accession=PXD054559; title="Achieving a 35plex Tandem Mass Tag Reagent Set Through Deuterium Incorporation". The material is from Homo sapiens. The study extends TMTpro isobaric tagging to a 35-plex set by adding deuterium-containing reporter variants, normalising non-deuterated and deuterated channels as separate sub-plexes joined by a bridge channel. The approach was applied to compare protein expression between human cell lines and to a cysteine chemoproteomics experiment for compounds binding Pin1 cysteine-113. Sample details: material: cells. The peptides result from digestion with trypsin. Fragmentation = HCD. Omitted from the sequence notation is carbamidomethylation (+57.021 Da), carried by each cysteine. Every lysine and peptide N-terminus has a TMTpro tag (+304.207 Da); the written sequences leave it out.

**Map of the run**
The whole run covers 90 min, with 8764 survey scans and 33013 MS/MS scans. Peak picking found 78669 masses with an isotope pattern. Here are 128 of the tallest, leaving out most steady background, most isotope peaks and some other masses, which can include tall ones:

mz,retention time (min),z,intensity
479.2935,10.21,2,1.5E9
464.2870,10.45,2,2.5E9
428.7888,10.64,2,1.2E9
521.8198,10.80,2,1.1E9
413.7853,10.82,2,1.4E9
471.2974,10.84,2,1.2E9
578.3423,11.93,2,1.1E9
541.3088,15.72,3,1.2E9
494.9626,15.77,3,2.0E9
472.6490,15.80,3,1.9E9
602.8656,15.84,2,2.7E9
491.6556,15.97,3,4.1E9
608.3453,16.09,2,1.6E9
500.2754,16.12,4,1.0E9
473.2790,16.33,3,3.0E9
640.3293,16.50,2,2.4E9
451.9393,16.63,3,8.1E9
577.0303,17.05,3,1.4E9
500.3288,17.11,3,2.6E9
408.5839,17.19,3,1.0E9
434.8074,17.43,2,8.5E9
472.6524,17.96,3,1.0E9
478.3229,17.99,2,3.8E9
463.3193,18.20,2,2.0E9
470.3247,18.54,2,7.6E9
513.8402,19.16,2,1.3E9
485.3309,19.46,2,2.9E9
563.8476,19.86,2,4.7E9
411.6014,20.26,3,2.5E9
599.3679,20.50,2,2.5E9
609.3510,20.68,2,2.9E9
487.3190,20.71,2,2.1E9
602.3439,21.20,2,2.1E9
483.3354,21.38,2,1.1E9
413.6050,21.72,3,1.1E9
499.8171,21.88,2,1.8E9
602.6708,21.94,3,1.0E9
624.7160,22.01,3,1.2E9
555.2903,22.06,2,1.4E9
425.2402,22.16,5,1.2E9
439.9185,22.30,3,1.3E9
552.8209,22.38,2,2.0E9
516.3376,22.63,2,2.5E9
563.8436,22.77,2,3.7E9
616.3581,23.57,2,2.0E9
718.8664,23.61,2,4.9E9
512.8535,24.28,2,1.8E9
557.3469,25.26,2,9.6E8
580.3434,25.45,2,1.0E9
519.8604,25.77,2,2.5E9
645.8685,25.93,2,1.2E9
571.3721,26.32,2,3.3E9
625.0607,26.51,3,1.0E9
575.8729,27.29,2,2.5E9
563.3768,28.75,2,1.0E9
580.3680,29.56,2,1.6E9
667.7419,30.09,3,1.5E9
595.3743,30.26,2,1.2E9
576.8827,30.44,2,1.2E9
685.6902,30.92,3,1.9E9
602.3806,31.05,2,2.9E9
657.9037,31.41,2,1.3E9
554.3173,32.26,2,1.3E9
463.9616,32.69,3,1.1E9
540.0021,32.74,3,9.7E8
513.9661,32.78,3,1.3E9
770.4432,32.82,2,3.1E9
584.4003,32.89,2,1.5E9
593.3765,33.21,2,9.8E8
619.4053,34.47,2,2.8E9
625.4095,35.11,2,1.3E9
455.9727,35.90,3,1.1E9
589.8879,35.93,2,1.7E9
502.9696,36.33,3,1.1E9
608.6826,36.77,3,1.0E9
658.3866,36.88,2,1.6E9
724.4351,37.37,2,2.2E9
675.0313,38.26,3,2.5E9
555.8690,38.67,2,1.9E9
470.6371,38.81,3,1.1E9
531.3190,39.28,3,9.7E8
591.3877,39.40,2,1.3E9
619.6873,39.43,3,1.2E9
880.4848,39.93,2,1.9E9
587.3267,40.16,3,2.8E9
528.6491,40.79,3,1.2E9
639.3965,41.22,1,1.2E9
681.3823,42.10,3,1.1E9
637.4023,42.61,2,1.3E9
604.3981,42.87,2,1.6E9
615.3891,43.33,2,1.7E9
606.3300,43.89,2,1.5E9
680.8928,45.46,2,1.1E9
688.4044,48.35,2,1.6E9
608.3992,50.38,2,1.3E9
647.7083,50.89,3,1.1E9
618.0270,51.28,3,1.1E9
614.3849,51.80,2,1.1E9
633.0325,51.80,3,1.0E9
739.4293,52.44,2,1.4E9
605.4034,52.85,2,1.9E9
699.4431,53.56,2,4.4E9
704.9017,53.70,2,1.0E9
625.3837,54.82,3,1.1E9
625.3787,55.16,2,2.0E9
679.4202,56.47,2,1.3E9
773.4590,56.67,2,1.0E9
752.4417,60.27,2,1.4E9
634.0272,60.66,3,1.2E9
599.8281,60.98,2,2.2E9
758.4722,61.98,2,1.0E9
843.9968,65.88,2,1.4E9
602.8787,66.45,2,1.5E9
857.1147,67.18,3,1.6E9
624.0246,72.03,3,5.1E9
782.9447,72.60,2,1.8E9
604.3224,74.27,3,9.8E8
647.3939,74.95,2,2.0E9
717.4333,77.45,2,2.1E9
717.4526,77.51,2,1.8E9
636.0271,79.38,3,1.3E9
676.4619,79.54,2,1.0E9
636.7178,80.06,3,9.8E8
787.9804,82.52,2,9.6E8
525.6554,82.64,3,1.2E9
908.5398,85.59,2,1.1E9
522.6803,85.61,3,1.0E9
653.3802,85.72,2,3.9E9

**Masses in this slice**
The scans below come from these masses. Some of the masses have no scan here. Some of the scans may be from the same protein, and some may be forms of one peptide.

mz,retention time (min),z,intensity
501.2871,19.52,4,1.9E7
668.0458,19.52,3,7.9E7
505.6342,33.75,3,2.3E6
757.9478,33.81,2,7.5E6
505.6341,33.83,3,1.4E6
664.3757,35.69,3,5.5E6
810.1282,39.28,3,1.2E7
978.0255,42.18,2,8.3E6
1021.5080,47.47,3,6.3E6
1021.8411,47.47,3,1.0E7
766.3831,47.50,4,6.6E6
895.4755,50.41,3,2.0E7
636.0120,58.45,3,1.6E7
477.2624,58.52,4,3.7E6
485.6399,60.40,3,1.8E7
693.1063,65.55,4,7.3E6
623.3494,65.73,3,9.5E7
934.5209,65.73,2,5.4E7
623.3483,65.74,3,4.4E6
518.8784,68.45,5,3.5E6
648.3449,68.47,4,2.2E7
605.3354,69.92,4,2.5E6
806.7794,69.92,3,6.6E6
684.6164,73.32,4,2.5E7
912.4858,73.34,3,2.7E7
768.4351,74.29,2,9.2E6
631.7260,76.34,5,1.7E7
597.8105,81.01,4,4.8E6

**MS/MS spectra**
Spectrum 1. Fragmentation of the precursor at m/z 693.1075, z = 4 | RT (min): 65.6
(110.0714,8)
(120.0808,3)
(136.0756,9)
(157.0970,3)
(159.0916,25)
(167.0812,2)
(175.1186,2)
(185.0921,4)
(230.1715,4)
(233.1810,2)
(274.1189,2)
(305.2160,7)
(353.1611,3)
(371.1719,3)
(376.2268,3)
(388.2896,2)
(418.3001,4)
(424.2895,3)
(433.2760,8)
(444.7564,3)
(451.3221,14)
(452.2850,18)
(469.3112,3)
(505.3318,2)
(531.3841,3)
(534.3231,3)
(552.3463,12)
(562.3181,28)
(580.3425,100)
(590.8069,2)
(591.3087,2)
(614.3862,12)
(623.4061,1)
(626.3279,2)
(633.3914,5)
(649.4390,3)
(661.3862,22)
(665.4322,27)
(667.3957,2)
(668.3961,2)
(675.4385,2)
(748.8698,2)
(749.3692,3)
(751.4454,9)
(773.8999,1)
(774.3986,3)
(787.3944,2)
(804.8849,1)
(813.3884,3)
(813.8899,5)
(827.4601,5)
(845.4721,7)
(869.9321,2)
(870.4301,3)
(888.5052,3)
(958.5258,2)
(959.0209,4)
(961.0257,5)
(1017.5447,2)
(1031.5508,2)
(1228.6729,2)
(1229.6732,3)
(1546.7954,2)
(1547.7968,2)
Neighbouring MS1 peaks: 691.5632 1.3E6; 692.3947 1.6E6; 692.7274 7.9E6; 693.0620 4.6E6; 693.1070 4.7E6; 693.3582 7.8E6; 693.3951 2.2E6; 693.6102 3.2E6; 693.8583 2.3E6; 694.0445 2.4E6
Candidate: QEVPSWLENMAYEHHYK
Probability correct: 0.99
Not ruled out: none close
Protein: ATP-dependent RNA helicase DDX3X (DDX3X, O00571) (or a close relative)
Peaks accounted for: 110.0714 is immonium H, 136.0756 is immonium Y, 157.0970 is internal-PS-CO, 159.0916 is immonium W, 167.0812 is internal-PS-H2O, 185.0921 is internal-PS, 274.1189 is internal-SW, 305.2160 is whole tag, 353.1611 is internal-PSW-H2O, 371.1719 is internal-PSW, 376.2268 is y3^2, 433.2760 is b1, 444.7564 is y4^2, 451.3221 is y1, 534.3231 is a2, 562.3181 is b2, 590.8069 is y6^2, 591.3087 is y6^2 13C, 614.3862 is y2, 626.3279 is y7^2, 633.3914 is a3, 661.3862 is b3, 748.8698 is y9^2, 749.3692 is y9^2 13C, 751.4454 is y3, 804.8849 is y10-NH3^2, 813.3884 is y10^2, 813.8899 is y10^2 13C, 827.4601 is b5-H2O, 845.4721 is b5, 869.9321 is y11^2, 870.4301 is y11^2 13C, 888.5052 is y4, 1017.5447 is y5, 1031.5508 is b6

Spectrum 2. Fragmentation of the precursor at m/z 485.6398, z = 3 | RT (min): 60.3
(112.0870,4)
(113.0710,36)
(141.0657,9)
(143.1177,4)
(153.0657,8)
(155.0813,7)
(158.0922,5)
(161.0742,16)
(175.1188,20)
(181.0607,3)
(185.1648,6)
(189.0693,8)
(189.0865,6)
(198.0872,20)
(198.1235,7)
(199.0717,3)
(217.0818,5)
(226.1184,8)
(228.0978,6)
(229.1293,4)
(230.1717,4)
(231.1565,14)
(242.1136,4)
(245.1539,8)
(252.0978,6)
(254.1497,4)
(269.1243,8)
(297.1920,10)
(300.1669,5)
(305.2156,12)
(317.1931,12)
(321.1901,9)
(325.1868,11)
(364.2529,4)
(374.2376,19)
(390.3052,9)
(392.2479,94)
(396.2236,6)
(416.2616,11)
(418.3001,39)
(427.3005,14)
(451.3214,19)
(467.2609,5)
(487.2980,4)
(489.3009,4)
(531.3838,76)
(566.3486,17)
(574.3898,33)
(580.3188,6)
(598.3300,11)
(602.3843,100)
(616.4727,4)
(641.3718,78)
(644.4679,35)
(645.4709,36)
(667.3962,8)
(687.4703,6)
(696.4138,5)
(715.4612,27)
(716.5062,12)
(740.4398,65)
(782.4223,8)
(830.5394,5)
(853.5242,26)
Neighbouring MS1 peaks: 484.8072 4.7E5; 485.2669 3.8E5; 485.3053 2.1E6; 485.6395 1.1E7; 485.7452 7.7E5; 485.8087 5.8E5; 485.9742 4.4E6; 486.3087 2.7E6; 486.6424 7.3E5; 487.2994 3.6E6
Candidate: SPILVAT[Dehydrated]AVAAR
Probability correct: 0.90
Not ruled out: none close
Protein: ATP-dependent RNA helicase DDX3X (DDX3X, O00571) (or a close relative)
Peaks accounted for: 112.0870 is immonium R-NH3, 155.0813 is internal-AT[Dehydrated], 158.0922 is y1-NH3, 175.1188 is y1, 226.1184 is internal-AT[Dehydrated]A, 229.1293 is y2-NH3, 254.1497 is internal-VAT[Dehydrated], 300.1669 is y3-NH3, 305.2156 is whole tag, 317.1931 is y3, 321.1901 is y7^2, 325.1868 is internal-VAT[Dehydrated]A, 364.2529 is a1, 392.2479 is b1, 416.2616 is y4, 487.2980 is y5, 489.3009 is b2, 574.3898 is a3, 602.3843 is b3, 641.3718 is y7, 687.4703 is a4, 715.4612 is b4, 740.4398 is y8, 853.5242 is y9

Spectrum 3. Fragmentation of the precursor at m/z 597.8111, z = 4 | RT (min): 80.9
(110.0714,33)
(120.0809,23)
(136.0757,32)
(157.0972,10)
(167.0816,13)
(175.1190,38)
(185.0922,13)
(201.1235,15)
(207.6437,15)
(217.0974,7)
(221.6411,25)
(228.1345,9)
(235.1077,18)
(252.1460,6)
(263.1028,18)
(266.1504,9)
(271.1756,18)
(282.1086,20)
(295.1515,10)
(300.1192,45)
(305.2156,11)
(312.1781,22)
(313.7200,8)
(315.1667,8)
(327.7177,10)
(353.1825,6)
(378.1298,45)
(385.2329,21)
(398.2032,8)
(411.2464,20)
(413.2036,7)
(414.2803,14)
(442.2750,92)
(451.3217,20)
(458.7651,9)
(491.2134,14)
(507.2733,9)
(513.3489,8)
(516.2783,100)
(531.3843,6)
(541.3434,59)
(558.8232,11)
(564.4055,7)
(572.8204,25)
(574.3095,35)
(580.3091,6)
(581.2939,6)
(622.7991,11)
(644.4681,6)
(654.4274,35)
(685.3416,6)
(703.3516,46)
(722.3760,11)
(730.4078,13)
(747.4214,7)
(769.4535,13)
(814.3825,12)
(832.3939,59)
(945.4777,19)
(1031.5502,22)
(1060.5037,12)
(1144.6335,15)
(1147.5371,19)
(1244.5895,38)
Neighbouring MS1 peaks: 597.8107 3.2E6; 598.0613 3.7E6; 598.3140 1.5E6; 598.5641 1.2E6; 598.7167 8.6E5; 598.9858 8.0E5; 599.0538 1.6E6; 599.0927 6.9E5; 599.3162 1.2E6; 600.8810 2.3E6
Candidate: HVIN[Deamidated]FDLPSDIEEYVHR
Probability correct: 0.99
Not ruled out: none close
Protein: ATP-dependent RNA helicase DDX3X (DDX3X, O00571) (or a close relative)
Peaks accounted for: 110.0714 is immonium H, 120.0809 is immonium F, 136.0757 is immonium Y, 157.0972 is internal-PS-CO, 167.0816 is internal-PS-H2O, 175.1190 is y1, 185.0922 is internal-PS, 221.6411 is b1^2, 235.1077 is internal-N[Deamidated]F-CO, 263.1028 is internal-N[Deamidated]F, 271.1756 is b2^2, 282.1086 is internal-PSD-H2O, 295.1515 is y2-NH3, 300.1192 is internal-PSD, 305.2156 is whole tag, 312.1781 is y2, 327.7177 is b3^2, 378.1298 is internal-N[Deamidated]FD, 385.2329 is b4^2, 411.2464 is y3, 413.2036 is internal-DLPS, 414.2803 is a1, 442.2750 is b1, 458.7651 is b5^2, 491.2134 is internal-IN[Deamidated]FD, 507.2733 is b6-H2O^2, 513.3489 is a2, 516.2783 is b6^2, 541.3434 is b2, 572.8204 is b7^2, 574.3095 is y4, 622.7991 is y10^2, 654.4274 is b3, 685.3416 is y5-H2O, 703.3516 is y5, 722.3760 is b10^2, 769.4535 is b4, 814.3825 is y6-H2O, 832.3939 is y6, 945.4777 is y7, 1031.5502 is b6, 1060.5037 is y8, 1144.6335 is b7, 1147.5371 is y9, 1244.5895 is y10

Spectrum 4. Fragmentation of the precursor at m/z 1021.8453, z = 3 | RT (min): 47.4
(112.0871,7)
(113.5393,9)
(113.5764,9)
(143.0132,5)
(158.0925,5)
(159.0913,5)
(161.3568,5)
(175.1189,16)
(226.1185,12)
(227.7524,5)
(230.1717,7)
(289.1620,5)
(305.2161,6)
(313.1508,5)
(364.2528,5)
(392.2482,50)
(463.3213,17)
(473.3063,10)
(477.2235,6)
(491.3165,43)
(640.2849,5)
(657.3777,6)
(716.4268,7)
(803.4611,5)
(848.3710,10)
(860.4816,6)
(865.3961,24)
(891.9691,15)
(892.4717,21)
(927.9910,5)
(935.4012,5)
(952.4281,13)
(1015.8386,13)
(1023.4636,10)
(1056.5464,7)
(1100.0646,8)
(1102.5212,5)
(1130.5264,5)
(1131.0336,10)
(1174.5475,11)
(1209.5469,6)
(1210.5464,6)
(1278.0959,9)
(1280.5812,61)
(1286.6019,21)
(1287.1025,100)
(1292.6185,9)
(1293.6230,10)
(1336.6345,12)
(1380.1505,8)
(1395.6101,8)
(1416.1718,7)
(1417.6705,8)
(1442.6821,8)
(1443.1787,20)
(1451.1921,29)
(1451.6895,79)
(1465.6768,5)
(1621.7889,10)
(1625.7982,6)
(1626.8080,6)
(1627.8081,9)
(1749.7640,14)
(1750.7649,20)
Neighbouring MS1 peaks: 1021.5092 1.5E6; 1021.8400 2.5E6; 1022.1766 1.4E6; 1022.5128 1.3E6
Candidate: SVPQSGPTVRPQEDAWASPGAYGMGGR picked at isotope +1
Probability correct: 0.45
Not ruled out: SVPQSGPTVRPQ[Deamidated]EDAWASPGAYGMGGR (0.40)
A deamidated peptide is hard to tell from a heavier isotope of the unmodified one.
Protein: BAG family molecular chaperone regulator 4 (BAG4, O95429)
Peaks accounted for, taking the likeliest candidate: 112.0871 is immonium R-NH3, 158.0925 is y1-NH3, 159.0913 is immonium W, 175.1189 is y1, 226.1185 is internal-PQ, 289.1620 is y3, 305.2161 is whole tag, 313.1508 is internal-PQS, 364.2528 is a1, 392.2482 is b1, 463.3213 is a2, 473.3063 is b2-H2O, 477.2235 is y5, 491.3165 is b2, 640.2849 is y6, 657.3777 is b10^2, 716.4268 is b4, 803.4611 is b5, 848.3710 is y9-NH3, 860.4816 is b6, 865.3961 is y9, 891.9691 is b14^2, 892.4717 is b14^2 13C, 935.4012 is y10-NH3, 952.4281 is y10, 1015.8386 is precursor-NH3^3, 1023.4636 is y11, 1130.5264 is y22^2, 1131.0336 is y22^2 13C, 1209.5469 is y12, 1210.5464 is y12 13C, 1278.0959 is y25-NH3^2, 1280.5812 is y13, 1286.6019 is y25^2, 1287.1025 is y25^2 13C, 1395.6101 is y14, 1749.7640 is y17, 1750.7649 is y17 13C

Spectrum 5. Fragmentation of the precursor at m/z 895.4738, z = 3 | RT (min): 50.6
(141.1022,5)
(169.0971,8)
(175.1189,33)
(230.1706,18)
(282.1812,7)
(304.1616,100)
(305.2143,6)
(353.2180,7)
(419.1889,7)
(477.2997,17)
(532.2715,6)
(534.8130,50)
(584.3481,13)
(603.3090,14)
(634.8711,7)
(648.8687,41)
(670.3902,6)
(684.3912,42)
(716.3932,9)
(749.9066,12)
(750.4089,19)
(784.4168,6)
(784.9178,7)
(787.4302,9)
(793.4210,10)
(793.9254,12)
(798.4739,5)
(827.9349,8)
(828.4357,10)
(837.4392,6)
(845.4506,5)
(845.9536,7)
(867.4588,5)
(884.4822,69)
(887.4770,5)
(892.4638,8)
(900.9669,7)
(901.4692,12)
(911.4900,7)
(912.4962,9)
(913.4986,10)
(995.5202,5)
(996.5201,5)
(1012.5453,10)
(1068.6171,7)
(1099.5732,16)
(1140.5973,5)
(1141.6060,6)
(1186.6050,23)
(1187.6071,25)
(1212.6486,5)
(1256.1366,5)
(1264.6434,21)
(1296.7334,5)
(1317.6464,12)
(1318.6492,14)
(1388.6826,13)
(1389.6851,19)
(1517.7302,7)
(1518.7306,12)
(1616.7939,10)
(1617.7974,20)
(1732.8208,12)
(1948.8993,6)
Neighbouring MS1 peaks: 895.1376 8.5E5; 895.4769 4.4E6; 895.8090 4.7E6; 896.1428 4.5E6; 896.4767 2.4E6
Candidate: KTDDVEAMSSQPALALDER
Probability correct: 0.99
Not ruled out: none close
Protein: Microtubule-associated protein 1B (MAP1B, P46821)
Peaks accounted for: 141.1022 is internal-PA-CO, 169.0971 is internal-PA, 175.1189 is y1, 282.1812 is internal-PAL, 304.1616 is y2, 305.2143 is whole tag, 353.2180 is internal-PALA, 419.1889 is y3, 477.2997 is b3^2, 532.2715 is y4, 534.8130 is b4^2, 584.3481 is b5^2, 603.3090 is y5, 648.8687 is b6^2, 684.3912 is b7^2, 716.3932 is y6, 749.9066 is b8^2, 750.4089 is b8^2 13C, 784.4168 is b9-H2O^2, 784.9178 is b9-H2O^2 13C, 787.4302 is y7, 793.4210 is b9^2, 793.9254 is b9^2 13C, 827.9349 is b10-H2O^2, 828.4357 is b10-H2O^2 13C, 867.4588 is y8-NH3, 884.4822 is y8, 900.9669 is b11^2, 901.4692 is b11^2 13C, 995.5202 is y9-NH3, 996.5201 is y9-NH3 13C, 1012.5453 is y9, 1068.6171 is b4, 1099.5732 is y10, 1186.6050 is y11, 1187.6071 is y11 13C, 1296.7334 is b6, 1317.6464 is y12, 1318.6492 is y12 13C, 1388.6826 is y13, 1389.6851 is y13 13C, 1517.7302 is y14, 1518.7306 is y14 13C, 1616.7939 is y15

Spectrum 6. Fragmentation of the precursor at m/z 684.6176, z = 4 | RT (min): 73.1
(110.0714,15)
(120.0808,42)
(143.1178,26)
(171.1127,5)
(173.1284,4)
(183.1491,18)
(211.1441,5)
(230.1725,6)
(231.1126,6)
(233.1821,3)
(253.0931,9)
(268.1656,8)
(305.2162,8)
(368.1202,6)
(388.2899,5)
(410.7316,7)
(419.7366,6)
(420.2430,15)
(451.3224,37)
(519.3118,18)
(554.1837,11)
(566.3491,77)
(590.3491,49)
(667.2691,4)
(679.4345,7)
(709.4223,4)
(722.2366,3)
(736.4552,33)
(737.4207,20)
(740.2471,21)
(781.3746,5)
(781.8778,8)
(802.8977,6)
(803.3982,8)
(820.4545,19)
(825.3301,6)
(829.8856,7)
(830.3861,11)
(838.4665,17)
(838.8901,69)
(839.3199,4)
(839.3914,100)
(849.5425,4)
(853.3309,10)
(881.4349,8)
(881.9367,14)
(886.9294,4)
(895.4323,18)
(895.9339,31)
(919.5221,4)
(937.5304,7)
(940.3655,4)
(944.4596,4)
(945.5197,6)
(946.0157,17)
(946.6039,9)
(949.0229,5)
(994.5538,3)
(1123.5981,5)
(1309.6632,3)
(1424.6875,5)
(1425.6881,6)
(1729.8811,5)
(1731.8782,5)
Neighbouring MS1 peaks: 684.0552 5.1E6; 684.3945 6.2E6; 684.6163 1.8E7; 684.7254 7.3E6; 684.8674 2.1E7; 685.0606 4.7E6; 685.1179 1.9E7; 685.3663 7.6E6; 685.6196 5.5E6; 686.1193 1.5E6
Candidate: DVAFTVGEGEDHDIPIGIDK
Probability correct: 0.99
Not ruled out: none close
Protein: Peptidyl-prolyl cis-trans isomerase FKBP5 (FKBP5, Q13451)
Peaks accounted for: 110.0714 is immonium H, 120.0808 is immonium F, 143.1178 is internal-VA-CO, 171.1127 is internal-VA, 183.1491 is internal-IP-CO, 211.1441 is internal-IP, 253.0931 is internal-DH, 268.1656 is internal-PIG, 305.2162 is whole tag, 368.1202 is internal-DHD, 420.2430 is b1, 451.3224 is y1, 519.3118 is b2, 566.3491 is y2, 590.3491 is b3, 679.4345 is y3, 709.4223 is a4, 736.4552 is y4, 737.4207 is b4, 781.3746 is b12^2, 781.8778 is b12^2 13C, 820.4545 is b5-H2O, 829.8856 is b13-H2O^2, 830.3861 is b13-H2O^2 13C, 838.4665 is b5, 838.8901 is b13^2, 839.3914 is b13^2 13C, 849.5425 is y5, 895.4323 is b14^2, 895.9339 is b14^2 13C, 919.5221 is b6-H2O, 937.5304 is b6, 994.5538 is b7, 1123.5981 is b8, 1309.6632 is b10, 1424.6875 is b11, 1425.6881 is b11 13C

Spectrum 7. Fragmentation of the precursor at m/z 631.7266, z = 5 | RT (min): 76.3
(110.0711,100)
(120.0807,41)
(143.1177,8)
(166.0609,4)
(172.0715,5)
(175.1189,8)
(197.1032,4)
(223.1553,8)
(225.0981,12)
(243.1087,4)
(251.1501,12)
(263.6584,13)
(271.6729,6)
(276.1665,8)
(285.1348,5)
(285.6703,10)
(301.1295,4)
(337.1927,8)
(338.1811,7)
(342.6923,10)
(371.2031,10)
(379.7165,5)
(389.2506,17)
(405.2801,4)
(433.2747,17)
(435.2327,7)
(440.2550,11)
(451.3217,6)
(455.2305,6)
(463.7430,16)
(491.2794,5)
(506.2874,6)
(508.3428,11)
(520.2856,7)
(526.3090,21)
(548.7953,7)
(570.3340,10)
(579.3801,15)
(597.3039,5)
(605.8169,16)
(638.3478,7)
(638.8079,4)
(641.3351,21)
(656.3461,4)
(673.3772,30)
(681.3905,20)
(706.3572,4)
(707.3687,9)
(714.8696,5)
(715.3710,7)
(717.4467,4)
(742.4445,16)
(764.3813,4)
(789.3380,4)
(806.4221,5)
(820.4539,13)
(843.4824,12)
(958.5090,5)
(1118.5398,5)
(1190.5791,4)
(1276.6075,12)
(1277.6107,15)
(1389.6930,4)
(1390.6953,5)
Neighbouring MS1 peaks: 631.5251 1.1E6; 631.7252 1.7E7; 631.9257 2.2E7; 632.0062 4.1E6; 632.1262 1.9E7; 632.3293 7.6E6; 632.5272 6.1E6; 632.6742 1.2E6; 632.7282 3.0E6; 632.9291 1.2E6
Candidate: GAHNGQGLGNAFLSHISACDGIFHLTR
Probability correct: 0.99
Not ruled out: none close
Protein: Obg-like ATPase 1 (OLA1, Q9NTK5)
Peaks accounted for: 110.0711 is immonium H, 120.0807 is immonium F, 172.0715 is internal-NG, 175.1189 is y1, 197.1032 is internal-SH-CO, 223.1553 is internal-HI-CO, 225.0981 is internal-SH, 243.1087 is internal-GQG, 251.1501 is internal-HI, 263.6584 is y4^2, 276.1665 is y2, 285.1348 is internal-FH, 285.6703 is b3^2, 337.1927 is y5^2, 338.1811 is internal-LSH, 342.6923 is b4^2, 371.2031 is b5^2, 389.2506 is y3, 405.2801 is a2, 433.2747 is b2, 435.2327 is b6^2, 455.2305 is b7-NH3^2, 463.7430 is b7^2, 520.2856 is b8^2, 526.3090 is y4, 548.7953 is b9^2, 570.3340 is b3, 597.3039 is b10-NH3^2, 605.8169 is b10^2, 638.8079 is y11^2, 641.3351 is b11^2, 656.3461 is y5-NH3, 673.3772 is y5, 706.3572 is b12-NH3^2, 714.8696 is b12^2, 715.3710 is b12^2 13C, 843.4824 is y7, 958.5090 is y8, 1118.5398 is y9, 1276.6075 is y11, 1277.6107 is y11 13C, 1389.6930 is y12, 1390.6953 is y12 13C

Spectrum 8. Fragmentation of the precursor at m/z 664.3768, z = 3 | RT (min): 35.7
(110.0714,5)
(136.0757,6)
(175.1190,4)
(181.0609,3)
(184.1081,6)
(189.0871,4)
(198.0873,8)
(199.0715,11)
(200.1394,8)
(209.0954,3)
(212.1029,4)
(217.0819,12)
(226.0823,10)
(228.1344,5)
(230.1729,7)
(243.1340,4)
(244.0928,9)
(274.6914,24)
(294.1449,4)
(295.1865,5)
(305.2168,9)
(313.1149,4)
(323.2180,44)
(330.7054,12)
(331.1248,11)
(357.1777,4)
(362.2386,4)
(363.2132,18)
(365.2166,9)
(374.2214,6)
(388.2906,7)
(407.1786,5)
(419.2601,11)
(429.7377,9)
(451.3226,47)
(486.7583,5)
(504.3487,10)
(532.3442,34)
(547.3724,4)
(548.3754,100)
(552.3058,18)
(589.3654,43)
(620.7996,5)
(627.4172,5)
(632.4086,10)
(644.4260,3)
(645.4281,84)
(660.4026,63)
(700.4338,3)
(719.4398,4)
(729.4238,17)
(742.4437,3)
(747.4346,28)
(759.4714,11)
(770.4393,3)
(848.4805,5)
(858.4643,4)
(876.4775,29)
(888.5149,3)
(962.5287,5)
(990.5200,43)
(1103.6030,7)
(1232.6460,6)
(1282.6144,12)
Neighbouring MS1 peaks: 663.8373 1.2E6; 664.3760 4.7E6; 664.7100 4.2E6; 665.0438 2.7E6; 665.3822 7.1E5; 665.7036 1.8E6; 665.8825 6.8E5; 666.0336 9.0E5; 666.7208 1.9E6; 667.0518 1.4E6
Candidate: GGIGASENLENPPK
Probability correct: 0.99
Not ruled out: none close
Protein: Protein transport protein Sec16A (SEC16A, O15027)
Peaks accounted for: 184.1081 is internal-NP-CO, 189.0871 is internal-SE-CO, 199.0715 is internal-SE-H2O, 200.1394 is internal-NL-CO, 212.1029 is internal-NP, 217.0819 is internal-SE, 226.0823 is internal-EN-H2O, 228.1344 is internal-NL, 243.1340 is internal-LE, 244.0928 is internal-EN, 274.6914 is y2^2, 305.2168 is whole tag, 313.1149 is internal-SEN-H2O, 323.2180 is y3^2, 331.1248 is internal-SEN, 357.1777 is internal-ENL, 362.2386 is b1, 419.2601 is b2, 451.3226 is y1, 504.3487 is a3, 532.3442 is b3, 548.3754 is y2, 589.3654 is b4, 627.4172 is y3-H2O, 632.4086 is a5, 645.4281 is y3, 660.4026 is b5, 719.4398 is a6, 729.4238 is b6-H2O, 742.4437 is y4-NH3, 747.4346 is b6, 759.4714 is y4, 848.4805 is a7, 858.4643 is b7-H2O, 876.4775 is b7, 888.5149 is y5, 962.5287 is a8, 990.5200 is b8, 1103.6030 is b9, 1232.6460 is b10

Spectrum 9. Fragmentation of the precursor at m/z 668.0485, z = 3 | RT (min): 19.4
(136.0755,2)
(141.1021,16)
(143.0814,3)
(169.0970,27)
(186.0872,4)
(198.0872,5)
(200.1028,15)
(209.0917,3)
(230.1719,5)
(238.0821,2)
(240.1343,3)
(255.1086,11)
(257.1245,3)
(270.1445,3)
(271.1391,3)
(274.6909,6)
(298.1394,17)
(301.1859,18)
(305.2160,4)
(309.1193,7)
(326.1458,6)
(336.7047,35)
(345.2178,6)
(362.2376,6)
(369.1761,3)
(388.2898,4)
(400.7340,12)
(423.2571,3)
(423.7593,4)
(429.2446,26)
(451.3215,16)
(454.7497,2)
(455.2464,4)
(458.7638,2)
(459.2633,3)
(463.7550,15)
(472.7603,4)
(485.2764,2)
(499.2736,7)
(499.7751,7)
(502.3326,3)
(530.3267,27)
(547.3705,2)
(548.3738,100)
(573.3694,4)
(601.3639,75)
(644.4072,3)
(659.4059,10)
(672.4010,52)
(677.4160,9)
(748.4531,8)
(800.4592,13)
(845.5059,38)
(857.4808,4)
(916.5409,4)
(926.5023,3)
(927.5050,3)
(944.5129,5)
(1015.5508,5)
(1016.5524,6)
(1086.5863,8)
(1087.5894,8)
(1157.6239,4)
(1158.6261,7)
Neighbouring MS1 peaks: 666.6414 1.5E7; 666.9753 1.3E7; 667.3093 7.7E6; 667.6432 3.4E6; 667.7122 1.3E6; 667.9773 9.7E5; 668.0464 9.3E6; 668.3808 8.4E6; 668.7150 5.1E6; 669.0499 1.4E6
Candidate: GPAAAQGSAAAPAEPK
Probability correct: 0.99
Not ruled out: none close
Protein: Ubiquilin-2 (UBQLN2, Q9UHD9)
Peaks accounted for: 141.1021 is internal-PA-CO, 143.0814 is internal-AA, 169.0970 is internal-PA, 186.0872 is internal-QG, 200.1028 is internal-AQ, 240.1343 is internal-PAA, 257.1245 is internal-AQG, 271.1391 is internal-AAQ, 274.6909 is y2^2, 298.1394 is internal-PAE, 305.2160 is whole tag, 362.2376 is b1, 369.1761 is internal-APAE, 423.2571 is y5^2, 423.7593 is y5^2 13C, 451.3215 is y1, 502.3326 is a3, 530.3267 is b3, 548.3738 is y2, 573.3694 is a4, 601.3639 is b4, 644.4072 is a5, 659.4059 is y3-H2O, 672.4010 is b5, 677.4160 is y3, 748.4531 is y4, 800.4592 is b6, 845.5059 is y5, 857.4808 is b7, 916.5409 is y6, 926.5023 is b8-H2O, 927.5050 is b8-H2O 13C, 944.5129 is b8, 1015.5508 is b9, 1016.5524 is b9 13C, 1086.5863 is b10, 1087.5894 is b10 13C, 1157.6239 is b11

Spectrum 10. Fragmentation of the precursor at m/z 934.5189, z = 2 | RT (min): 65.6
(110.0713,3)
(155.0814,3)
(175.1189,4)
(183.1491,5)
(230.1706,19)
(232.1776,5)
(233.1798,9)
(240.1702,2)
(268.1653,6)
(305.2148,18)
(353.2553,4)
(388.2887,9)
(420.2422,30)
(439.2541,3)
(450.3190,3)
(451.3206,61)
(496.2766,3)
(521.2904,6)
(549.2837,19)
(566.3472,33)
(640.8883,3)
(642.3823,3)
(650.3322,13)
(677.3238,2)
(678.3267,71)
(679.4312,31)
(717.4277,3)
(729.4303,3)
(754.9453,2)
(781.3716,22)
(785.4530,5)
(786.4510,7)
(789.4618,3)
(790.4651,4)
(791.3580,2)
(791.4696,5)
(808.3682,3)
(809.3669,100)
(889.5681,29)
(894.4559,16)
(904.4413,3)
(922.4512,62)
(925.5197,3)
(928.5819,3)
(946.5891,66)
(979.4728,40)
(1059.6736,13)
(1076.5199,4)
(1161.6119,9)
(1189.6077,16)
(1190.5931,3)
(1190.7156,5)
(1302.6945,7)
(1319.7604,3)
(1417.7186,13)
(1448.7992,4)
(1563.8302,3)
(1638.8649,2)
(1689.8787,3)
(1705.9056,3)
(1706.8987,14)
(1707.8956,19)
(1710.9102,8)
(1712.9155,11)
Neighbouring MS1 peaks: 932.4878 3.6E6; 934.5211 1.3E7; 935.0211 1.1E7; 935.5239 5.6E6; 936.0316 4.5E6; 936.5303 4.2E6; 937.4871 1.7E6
Candidate: DEEMIGPIIDK
Probability correct: 0.99
Not ruled out: none close
Protein: Obg-like ATPase 1 (OLA1, Q9NTK5)
Peaks accounted for: 155.0814 is internal-GP, 268.1653 is internal-IGP, 305.2148 is whole tag, 420.2422 is b1, 439.2541 is internal-PIID, 451.3206 is y1, 521.2904 is a2, 549.2837 is b2, 566.3472 is y2, 650.3322 is a3, 678.3267 is b3, 679.4312 is y3, 781.3716 is a4, 791.3580 is b4-H2O, 809.3669 is b4, 889.5681 is y5, 894.4559 is a5, 904.4413 is b5-H2O, 922.4512 is b5, 925.5197 is precursor-H2O^2, 928.5819 is y6-H2O, 946.5891 is y6, 979.4728 is b6, 1059.6736 is y7, 1076.5199 is b7, 1161.6119 is a8, 1189.6077 is b8, 1190.7156 is y8, 1302.6945 is b9, 1319.7604 is y9, 1417.7186 is b10, 1448.7992 is y10

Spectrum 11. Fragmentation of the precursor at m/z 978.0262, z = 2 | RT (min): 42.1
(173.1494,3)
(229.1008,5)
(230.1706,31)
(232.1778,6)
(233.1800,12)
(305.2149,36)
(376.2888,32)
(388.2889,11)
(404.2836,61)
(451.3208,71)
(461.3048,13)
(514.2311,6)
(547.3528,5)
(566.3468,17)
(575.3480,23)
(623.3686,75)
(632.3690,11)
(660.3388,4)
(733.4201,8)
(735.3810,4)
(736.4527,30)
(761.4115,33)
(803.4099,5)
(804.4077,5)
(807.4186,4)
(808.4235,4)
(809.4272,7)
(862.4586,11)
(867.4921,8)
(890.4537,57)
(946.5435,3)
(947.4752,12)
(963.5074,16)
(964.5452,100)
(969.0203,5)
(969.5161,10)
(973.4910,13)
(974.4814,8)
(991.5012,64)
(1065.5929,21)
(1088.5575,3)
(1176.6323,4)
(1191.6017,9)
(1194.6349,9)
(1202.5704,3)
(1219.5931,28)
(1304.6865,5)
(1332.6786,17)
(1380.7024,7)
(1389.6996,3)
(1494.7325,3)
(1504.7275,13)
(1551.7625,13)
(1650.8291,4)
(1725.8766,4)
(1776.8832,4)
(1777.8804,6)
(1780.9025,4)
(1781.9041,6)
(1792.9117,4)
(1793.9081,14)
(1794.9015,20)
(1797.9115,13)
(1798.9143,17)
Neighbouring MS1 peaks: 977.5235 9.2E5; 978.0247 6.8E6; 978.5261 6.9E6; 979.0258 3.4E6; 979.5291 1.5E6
Candidate: VGNGEETPMIGDK
Probability correct: 0.99
Not ruled out: none close
Protein: Peptidyl-prolyl cis-trans isomerase FKBP5 (FKBP5, Q13451)
Peaks accounted for: 229.1008 is internal-PM, 305.2149 is whole tag, 376.2888 is a1, 404.2836 is b1, 451.3208 is y1, 461.3048 is b2, 514.2311 is internal-PMIGD, 547.3528 is a3, 566.3468 is y2, 575.3480 is b3, 623.3686 is y3, 632.3690 is b4, 733.4201 is a5, 736.4527 is y4, 761.4115 is b5, 862.4586 is a6, 867.4921 is y5, 890.4537 is b6, 946.5435 is y6-H2O, 963.5074 is a7, 964.5452 is y6, 969.0203 is precursor-H2O^2, 969.5161 is precursor-NH3^2, 973.4910 is b7-H2O, 974.4814 is b7-NH3, 991.5012 is b7, 1065.5929 is y7, 1088.5575 is b8, 1176.6323 is y8-H2O, 1191.6017 is a9, 1194.6349 is y8, 1202.5704 is b9-NH3, 1219.5931 is b9, 1304.6865 is a10, 1332.6786 is b10, 1380.7024 is y10, 1389.6996 is b11, 1494.7325 is y11, 1504.7275 is b12, 1551.7625 is y12

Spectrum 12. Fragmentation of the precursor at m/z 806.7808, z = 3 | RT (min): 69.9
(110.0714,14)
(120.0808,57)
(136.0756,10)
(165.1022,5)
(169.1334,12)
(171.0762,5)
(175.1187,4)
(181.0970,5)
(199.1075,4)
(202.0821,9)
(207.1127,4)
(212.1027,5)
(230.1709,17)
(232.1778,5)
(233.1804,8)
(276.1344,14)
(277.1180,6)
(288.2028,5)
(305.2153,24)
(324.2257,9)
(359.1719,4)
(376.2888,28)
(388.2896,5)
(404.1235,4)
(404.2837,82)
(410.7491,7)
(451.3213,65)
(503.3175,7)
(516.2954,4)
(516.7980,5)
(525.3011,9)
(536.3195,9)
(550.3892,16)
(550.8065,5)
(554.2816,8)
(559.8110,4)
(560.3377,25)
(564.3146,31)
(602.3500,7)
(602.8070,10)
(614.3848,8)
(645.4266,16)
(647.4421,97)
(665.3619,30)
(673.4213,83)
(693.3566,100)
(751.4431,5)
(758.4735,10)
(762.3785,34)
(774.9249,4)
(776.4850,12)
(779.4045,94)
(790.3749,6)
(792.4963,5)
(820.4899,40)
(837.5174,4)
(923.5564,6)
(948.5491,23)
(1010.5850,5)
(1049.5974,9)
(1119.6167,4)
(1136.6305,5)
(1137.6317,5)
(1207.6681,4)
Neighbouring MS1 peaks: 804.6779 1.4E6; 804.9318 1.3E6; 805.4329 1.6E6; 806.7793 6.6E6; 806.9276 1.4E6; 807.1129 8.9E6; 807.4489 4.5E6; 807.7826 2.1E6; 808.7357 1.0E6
Candidate: PTGIFQTSANSSFEPVK
Probability correct: 0.99
Not ruled out: none close
Protein: Protein transport protein Sec16A (SEC16A, O15027)
Peaks accounted for: 120.0808 is immonium F, 202.0821 is internal-NS, 276.1344 is internal-FQ, 277.1180 is internal-FE, 305.2153 is whole tag, 324.2257 is y3^2, 451.3213 is y1, 503.3175 is b2, 550.3892 is y2, 560.3377 is b3, 645.4266 is a4, 647.4421 is y3, 673.4213 is b4, 758.4735 is y4-H2O, 776.4850 is y4, 792.4963 is a5, 820.4899 is b5, 923.5564 is y5, 948.5491 is b6, 1010.5850 is y6, 1049.5974 is b7, 1136.6305 is b8, 1137.6317 is b8 13C, 1207.6681 is b9

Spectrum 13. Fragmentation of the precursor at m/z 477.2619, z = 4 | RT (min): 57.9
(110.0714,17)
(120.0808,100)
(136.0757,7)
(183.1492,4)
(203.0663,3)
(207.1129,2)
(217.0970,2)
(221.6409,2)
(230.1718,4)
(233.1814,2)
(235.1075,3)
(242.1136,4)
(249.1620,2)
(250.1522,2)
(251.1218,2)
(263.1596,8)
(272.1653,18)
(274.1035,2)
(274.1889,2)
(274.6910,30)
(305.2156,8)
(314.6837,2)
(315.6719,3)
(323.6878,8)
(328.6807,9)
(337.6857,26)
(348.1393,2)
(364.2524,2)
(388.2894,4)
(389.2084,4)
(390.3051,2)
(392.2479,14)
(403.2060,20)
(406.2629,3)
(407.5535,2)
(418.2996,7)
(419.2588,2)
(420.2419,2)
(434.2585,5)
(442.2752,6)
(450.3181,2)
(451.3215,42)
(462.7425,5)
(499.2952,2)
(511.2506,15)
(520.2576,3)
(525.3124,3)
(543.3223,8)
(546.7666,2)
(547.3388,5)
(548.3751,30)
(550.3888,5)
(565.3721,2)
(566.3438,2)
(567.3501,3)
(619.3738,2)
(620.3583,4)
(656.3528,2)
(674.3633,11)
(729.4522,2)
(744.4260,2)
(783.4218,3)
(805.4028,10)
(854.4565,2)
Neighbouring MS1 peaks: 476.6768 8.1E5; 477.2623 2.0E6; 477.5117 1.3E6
Candidate: HTMMFSATFPK
Probability correct: 0.99
Not ruled out: none close
Protein: ATP-dependent RNA helicase DDX3X (DDX3X, O00571) (or a close relative)
Peaks accounted for: 110.0714 is immonium H, 120.0808 is immonium F, 207.1129 is internal-FS-CO, 217.0970 is internal-FS-H2O, 221.6409 is b1^2, 235.1075 is internal-FS, 263.1596 is b2-H2O^2, 272.1653 is b2^2, 274.6910 is y2^2, 305.2156 is whole tag, 328.6807 is b3-H2O^2, 337.6857 is b3^2, 403.2060 is b4^2, 442.2752 is b1, 451.3215 is y1, 511.2506 is b6-H2O^2, 520.2576 is b6^2, 525.3124 is b2-H2O, 543.3223 is b2, 546.7666 is b7-H2O^2, 548.3751 is y2, 656.3528 is b3-H2O, 674.3633 is b3, 805.4028 is b4

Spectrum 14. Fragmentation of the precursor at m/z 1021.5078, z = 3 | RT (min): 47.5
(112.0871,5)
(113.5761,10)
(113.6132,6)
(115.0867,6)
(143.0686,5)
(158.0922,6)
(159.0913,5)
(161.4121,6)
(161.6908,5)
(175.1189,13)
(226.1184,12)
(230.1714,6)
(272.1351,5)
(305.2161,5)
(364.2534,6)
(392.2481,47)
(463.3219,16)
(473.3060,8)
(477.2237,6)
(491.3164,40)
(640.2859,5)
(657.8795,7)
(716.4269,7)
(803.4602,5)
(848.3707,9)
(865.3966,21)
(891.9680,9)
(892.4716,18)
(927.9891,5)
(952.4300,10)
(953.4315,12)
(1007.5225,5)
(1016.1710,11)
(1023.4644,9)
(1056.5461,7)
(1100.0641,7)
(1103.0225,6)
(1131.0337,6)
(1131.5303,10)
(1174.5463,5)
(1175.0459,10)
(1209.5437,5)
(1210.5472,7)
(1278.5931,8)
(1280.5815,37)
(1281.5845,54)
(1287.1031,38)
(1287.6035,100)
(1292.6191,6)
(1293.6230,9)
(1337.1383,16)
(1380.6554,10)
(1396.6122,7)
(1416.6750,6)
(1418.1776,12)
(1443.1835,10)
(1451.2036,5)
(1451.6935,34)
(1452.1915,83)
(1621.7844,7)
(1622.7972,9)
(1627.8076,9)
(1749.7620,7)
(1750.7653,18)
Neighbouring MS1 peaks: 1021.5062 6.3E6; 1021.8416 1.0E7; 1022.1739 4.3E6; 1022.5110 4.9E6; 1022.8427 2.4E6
Candidate: SVPQSGPTVRPQEDAWASPGAYGMGGR
Probability correct: 0.99
Not ruled out: none close
Protein: BAG family molecular chaperone regulator 4 (BAG4, O95429)
Peaks accounted for: 112.0871 is immonium R-NH3, 158.0922 is y1-NH3, 159.0913 is immonium W, 175.1189 is y1, 226.1184 is internal-PGA, 272.1351 is y3-NH3, 305.2161 is whole tag, 364.2534 is a1, 392.2481 is b1, 463.3219 is a2, 473.3060 is b2-H2O, 477.2237 is y5, 491.3164 is b2, 640.2859 is y6, 716.4269 is b4, 803.4602 is b5, 848.3707 is y9-NH3, 865.3966 is y9, 891.9680 is b14^2, 892.4716 is b14^2 13C, 952.4300 is y10, 953.4315 is y18^2, 1023.4644 is y11, 1209.5437 is y12, 1210.5472 is y12 13C, 1280.5815 is y13, 1281.5845 is y13 13C, 1749.7620 is y17

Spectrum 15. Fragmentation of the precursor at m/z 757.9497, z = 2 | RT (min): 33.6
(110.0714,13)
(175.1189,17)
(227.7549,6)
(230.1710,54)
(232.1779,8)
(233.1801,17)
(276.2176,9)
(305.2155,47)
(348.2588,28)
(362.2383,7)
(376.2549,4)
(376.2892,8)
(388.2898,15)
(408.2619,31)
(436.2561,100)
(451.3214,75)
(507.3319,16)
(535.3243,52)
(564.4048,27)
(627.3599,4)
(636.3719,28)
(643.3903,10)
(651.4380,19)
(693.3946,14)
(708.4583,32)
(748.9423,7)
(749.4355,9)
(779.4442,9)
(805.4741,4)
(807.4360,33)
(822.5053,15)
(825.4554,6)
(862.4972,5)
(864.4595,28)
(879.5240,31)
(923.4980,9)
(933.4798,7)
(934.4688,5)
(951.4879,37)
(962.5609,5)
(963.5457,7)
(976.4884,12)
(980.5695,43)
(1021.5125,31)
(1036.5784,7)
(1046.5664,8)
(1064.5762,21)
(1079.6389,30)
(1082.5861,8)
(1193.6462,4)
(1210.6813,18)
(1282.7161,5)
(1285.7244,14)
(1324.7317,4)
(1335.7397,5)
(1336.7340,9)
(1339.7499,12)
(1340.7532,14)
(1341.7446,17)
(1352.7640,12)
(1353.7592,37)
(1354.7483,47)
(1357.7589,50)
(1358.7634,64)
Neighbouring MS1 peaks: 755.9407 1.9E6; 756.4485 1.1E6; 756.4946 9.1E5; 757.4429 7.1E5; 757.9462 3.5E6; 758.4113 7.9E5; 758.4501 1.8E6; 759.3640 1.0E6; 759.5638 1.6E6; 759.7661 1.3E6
Candidate: MVTGNGSLK
Probability correct: 0.99
Not ruled out: none close
Protein: DNA mismatch repair protein Msh6 (MSH6, P52701)
Peaks accounted for: 305.2155 is whole tag, 408.2619 is a1, 436.2561 is b1, 451.3214 is y1, 507.3319 is a2, 535.3243 is b2, 564.4048 is y2, 636.3719 is b3, 651.4380 is y3, 693.3946 is b4, 708.4583 is y4, 748.9423 is precursor-H2O^2, 749.4355 is precursor-NH3^2, 779.4442 is a5, 805.4741 is y5-NH3, 807.4360 is b5, 822.5053 is y5, 862.4972 is y6-NH3, 864.4595 is b6, 879.5240 is y6, 923.4980 is a7, 933.4798 is b7-H2O, 934.4688 is b7-NH3, 951.4879 is b7, 962.5609 is y7-H2O, 963.5457 is y7-NH3, 980.5695 is y7, 1036.5784 is a8, 1046.5664 is b8-H2O, 1064.5762 is b8, 1079.6389 is y8

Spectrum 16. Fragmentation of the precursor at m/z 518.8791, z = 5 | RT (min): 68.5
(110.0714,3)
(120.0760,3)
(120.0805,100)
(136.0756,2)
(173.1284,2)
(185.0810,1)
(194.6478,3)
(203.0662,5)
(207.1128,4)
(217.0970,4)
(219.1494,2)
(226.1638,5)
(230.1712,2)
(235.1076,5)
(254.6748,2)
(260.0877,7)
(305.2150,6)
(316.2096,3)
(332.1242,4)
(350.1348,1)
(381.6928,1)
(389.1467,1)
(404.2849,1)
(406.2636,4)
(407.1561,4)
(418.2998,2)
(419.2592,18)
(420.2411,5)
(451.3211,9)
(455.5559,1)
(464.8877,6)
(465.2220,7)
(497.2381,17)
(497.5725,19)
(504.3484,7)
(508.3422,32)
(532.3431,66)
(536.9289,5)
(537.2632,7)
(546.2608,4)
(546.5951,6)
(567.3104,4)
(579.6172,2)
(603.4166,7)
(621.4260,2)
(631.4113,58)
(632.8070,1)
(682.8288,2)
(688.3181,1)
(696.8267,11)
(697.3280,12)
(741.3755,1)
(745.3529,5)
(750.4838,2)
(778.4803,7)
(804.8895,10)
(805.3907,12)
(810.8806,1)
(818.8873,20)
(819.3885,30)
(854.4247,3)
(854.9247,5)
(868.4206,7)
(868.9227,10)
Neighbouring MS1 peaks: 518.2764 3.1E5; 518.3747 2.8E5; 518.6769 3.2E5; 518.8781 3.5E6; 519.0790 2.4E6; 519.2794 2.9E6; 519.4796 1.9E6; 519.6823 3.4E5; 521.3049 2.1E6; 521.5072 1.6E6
Candidate: FDSSHDRNEPFVFSLGK
Probability correct: 0.99
Not ruled out: none close
Protein: Peptidyl-prolyl cis-trans isomerase FKBP5 (FKBP5, Q13451)
Peaks accounted for: 110.0714 is immonium H, 120.0805 is immonium F, 203.0662 is internal-DS, 207.1128 is internal-FS-CO, 217.0970 is internal-FS-H2O, 226.1638 is y1^2, 235.1076 is internal-FS, 254.6748 is y2^2, 305.2150 is whole tag, 419.2592 is y5-H2O^2, 451.3211 is y1, 464.8877 is b9^3, 465.2220 is b9^3 13C, 497.2381 is b6^2, 508.3422 is y2, 546.2608 is b11^3, 546.5951 is b11^3 13C, 567.3104 is b2, 603.4166 is y3-H2O, 621.4260 is y3, 688.3181 is b9-NH3^2, 696.8267 is b9^2, 697.3280 is b9^2 13C, 741.3755 is b4, 745.3529 is b10^2, 818.8873 is b11^2, 819.3885 is b11^2 13C, 868.4206 is b12^2, 868.9227 is b12^2 13C

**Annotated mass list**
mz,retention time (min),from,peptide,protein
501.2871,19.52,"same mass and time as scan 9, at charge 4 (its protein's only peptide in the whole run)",GPAAAQGSAAAPAEPK,UBQLN2 (rests on one peptide)
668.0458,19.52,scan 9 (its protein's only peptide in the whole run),GPAAAQGSAAAPAEPK,UBQLN2 (rests on one peptide)
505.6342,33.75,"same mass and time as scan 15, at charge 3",MVTGNGSLK,MSH6
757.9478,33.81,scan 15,MVTGNGSLK,MSH6
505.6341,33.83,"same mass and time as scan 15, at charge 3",MVTGNGSLK,MSH6
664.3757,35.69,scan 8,GGIGASENLENPPK,SEC16A
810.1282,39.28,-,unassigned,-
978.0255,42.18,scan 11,VGNGEETPMIGDK,FKBP5
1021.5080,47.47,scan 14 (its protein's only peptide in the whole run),SVPQSGPTVRPQEDAWASPGAYGMGGR,BAG4 (rests on one peptide)
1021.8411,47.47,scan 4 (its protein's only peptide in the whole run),SVPQSGPTVRPQEDAWASPGAYGMGGR picked at isotope +1 (uncertain),BAG4 (rests on one peptide)
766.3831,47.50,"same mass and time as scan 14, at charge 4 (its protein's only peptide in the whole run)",SVPQSGPTVRPQEDAWASPGAYGMGGR,BAG4 (rests on one peptide)
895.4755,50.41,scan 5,KTDDVEAMSSQPALALDER,MAP1B
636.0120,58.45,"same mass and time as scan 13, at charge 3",HTMMFSATFPK,DDX3X (or a close relative)
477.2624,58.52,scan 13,HTMMFSATFPK,DDX3X (or a close relative)
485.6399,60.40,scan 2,SPILVAT[Dehydrated]AVAAR,DDX3X (or a close relative)
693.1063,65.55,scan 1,QEVPSWLENMAYEHHYK,DDX3X (or a close relative)
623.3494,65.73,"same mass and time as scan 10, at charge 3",DEEMIGPIIDK,OLA1
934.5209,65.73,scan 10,DEEMIGPIIDK,OLA1
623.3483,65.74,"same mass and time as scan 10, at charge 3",DEEMIGPIIDK,OLA1
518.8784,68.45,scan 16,FDSSHDRNEPFVFSLGK,FKBP5
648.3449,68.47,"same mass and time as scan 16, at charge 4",FDSSHDRNEPFVFSLGK,FKBP5
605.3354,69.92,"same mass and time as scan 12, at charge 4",PTGIFQTSANSSFEPVK,SEC16A
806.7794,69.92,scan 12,PTGIFQTSANSSFEPVK,SEC16A
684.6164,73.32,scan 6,DVAFTVGEGEDHDIPIGIDK,FKBP5
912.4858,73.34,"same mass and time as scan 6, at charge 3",DVAFTVGEGEDHDIPIGIDK,FKBP5
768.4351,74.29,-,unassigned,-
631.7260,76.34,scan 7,GAHNGQGLGNAFLSHISACDGIFHLTR,OLA1
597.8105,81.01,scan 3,HVIN[Deamidated]FDLPSDIEEYVHR,DDX3X (or a close relative)

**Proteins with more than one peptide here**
- Scans 1, 2, 3 and 13: 4 peptides of ATP-dependent RNA helicase DDX3X (DDX3X, O00571). These scans cover residues 377-387, 492-503, 512-528 and 565-581 of its 662 residues. Each could also come from a close relative.
- Scans 6, 11 and 16: 3 peptides of Peptidyl-prolyl cis-trans isomerase FKBP5 (FKBP5, Q13451). These scans cover residues 40-52, 67-83 and 185-204 of its 457 residues.
- Scans 7 and 10: 2 peptides of Obg-like ATPase 1 (OLA1, Q9NTK5). These scans cover residues 99-125 and 156-166 of its 396 residues.
- Scans 8 and 12: 2 peptides of Protein transport protein Sec16A (SEC16A, O15027). These scans cover residues 599-615 and 783-796 of its 2357 residues.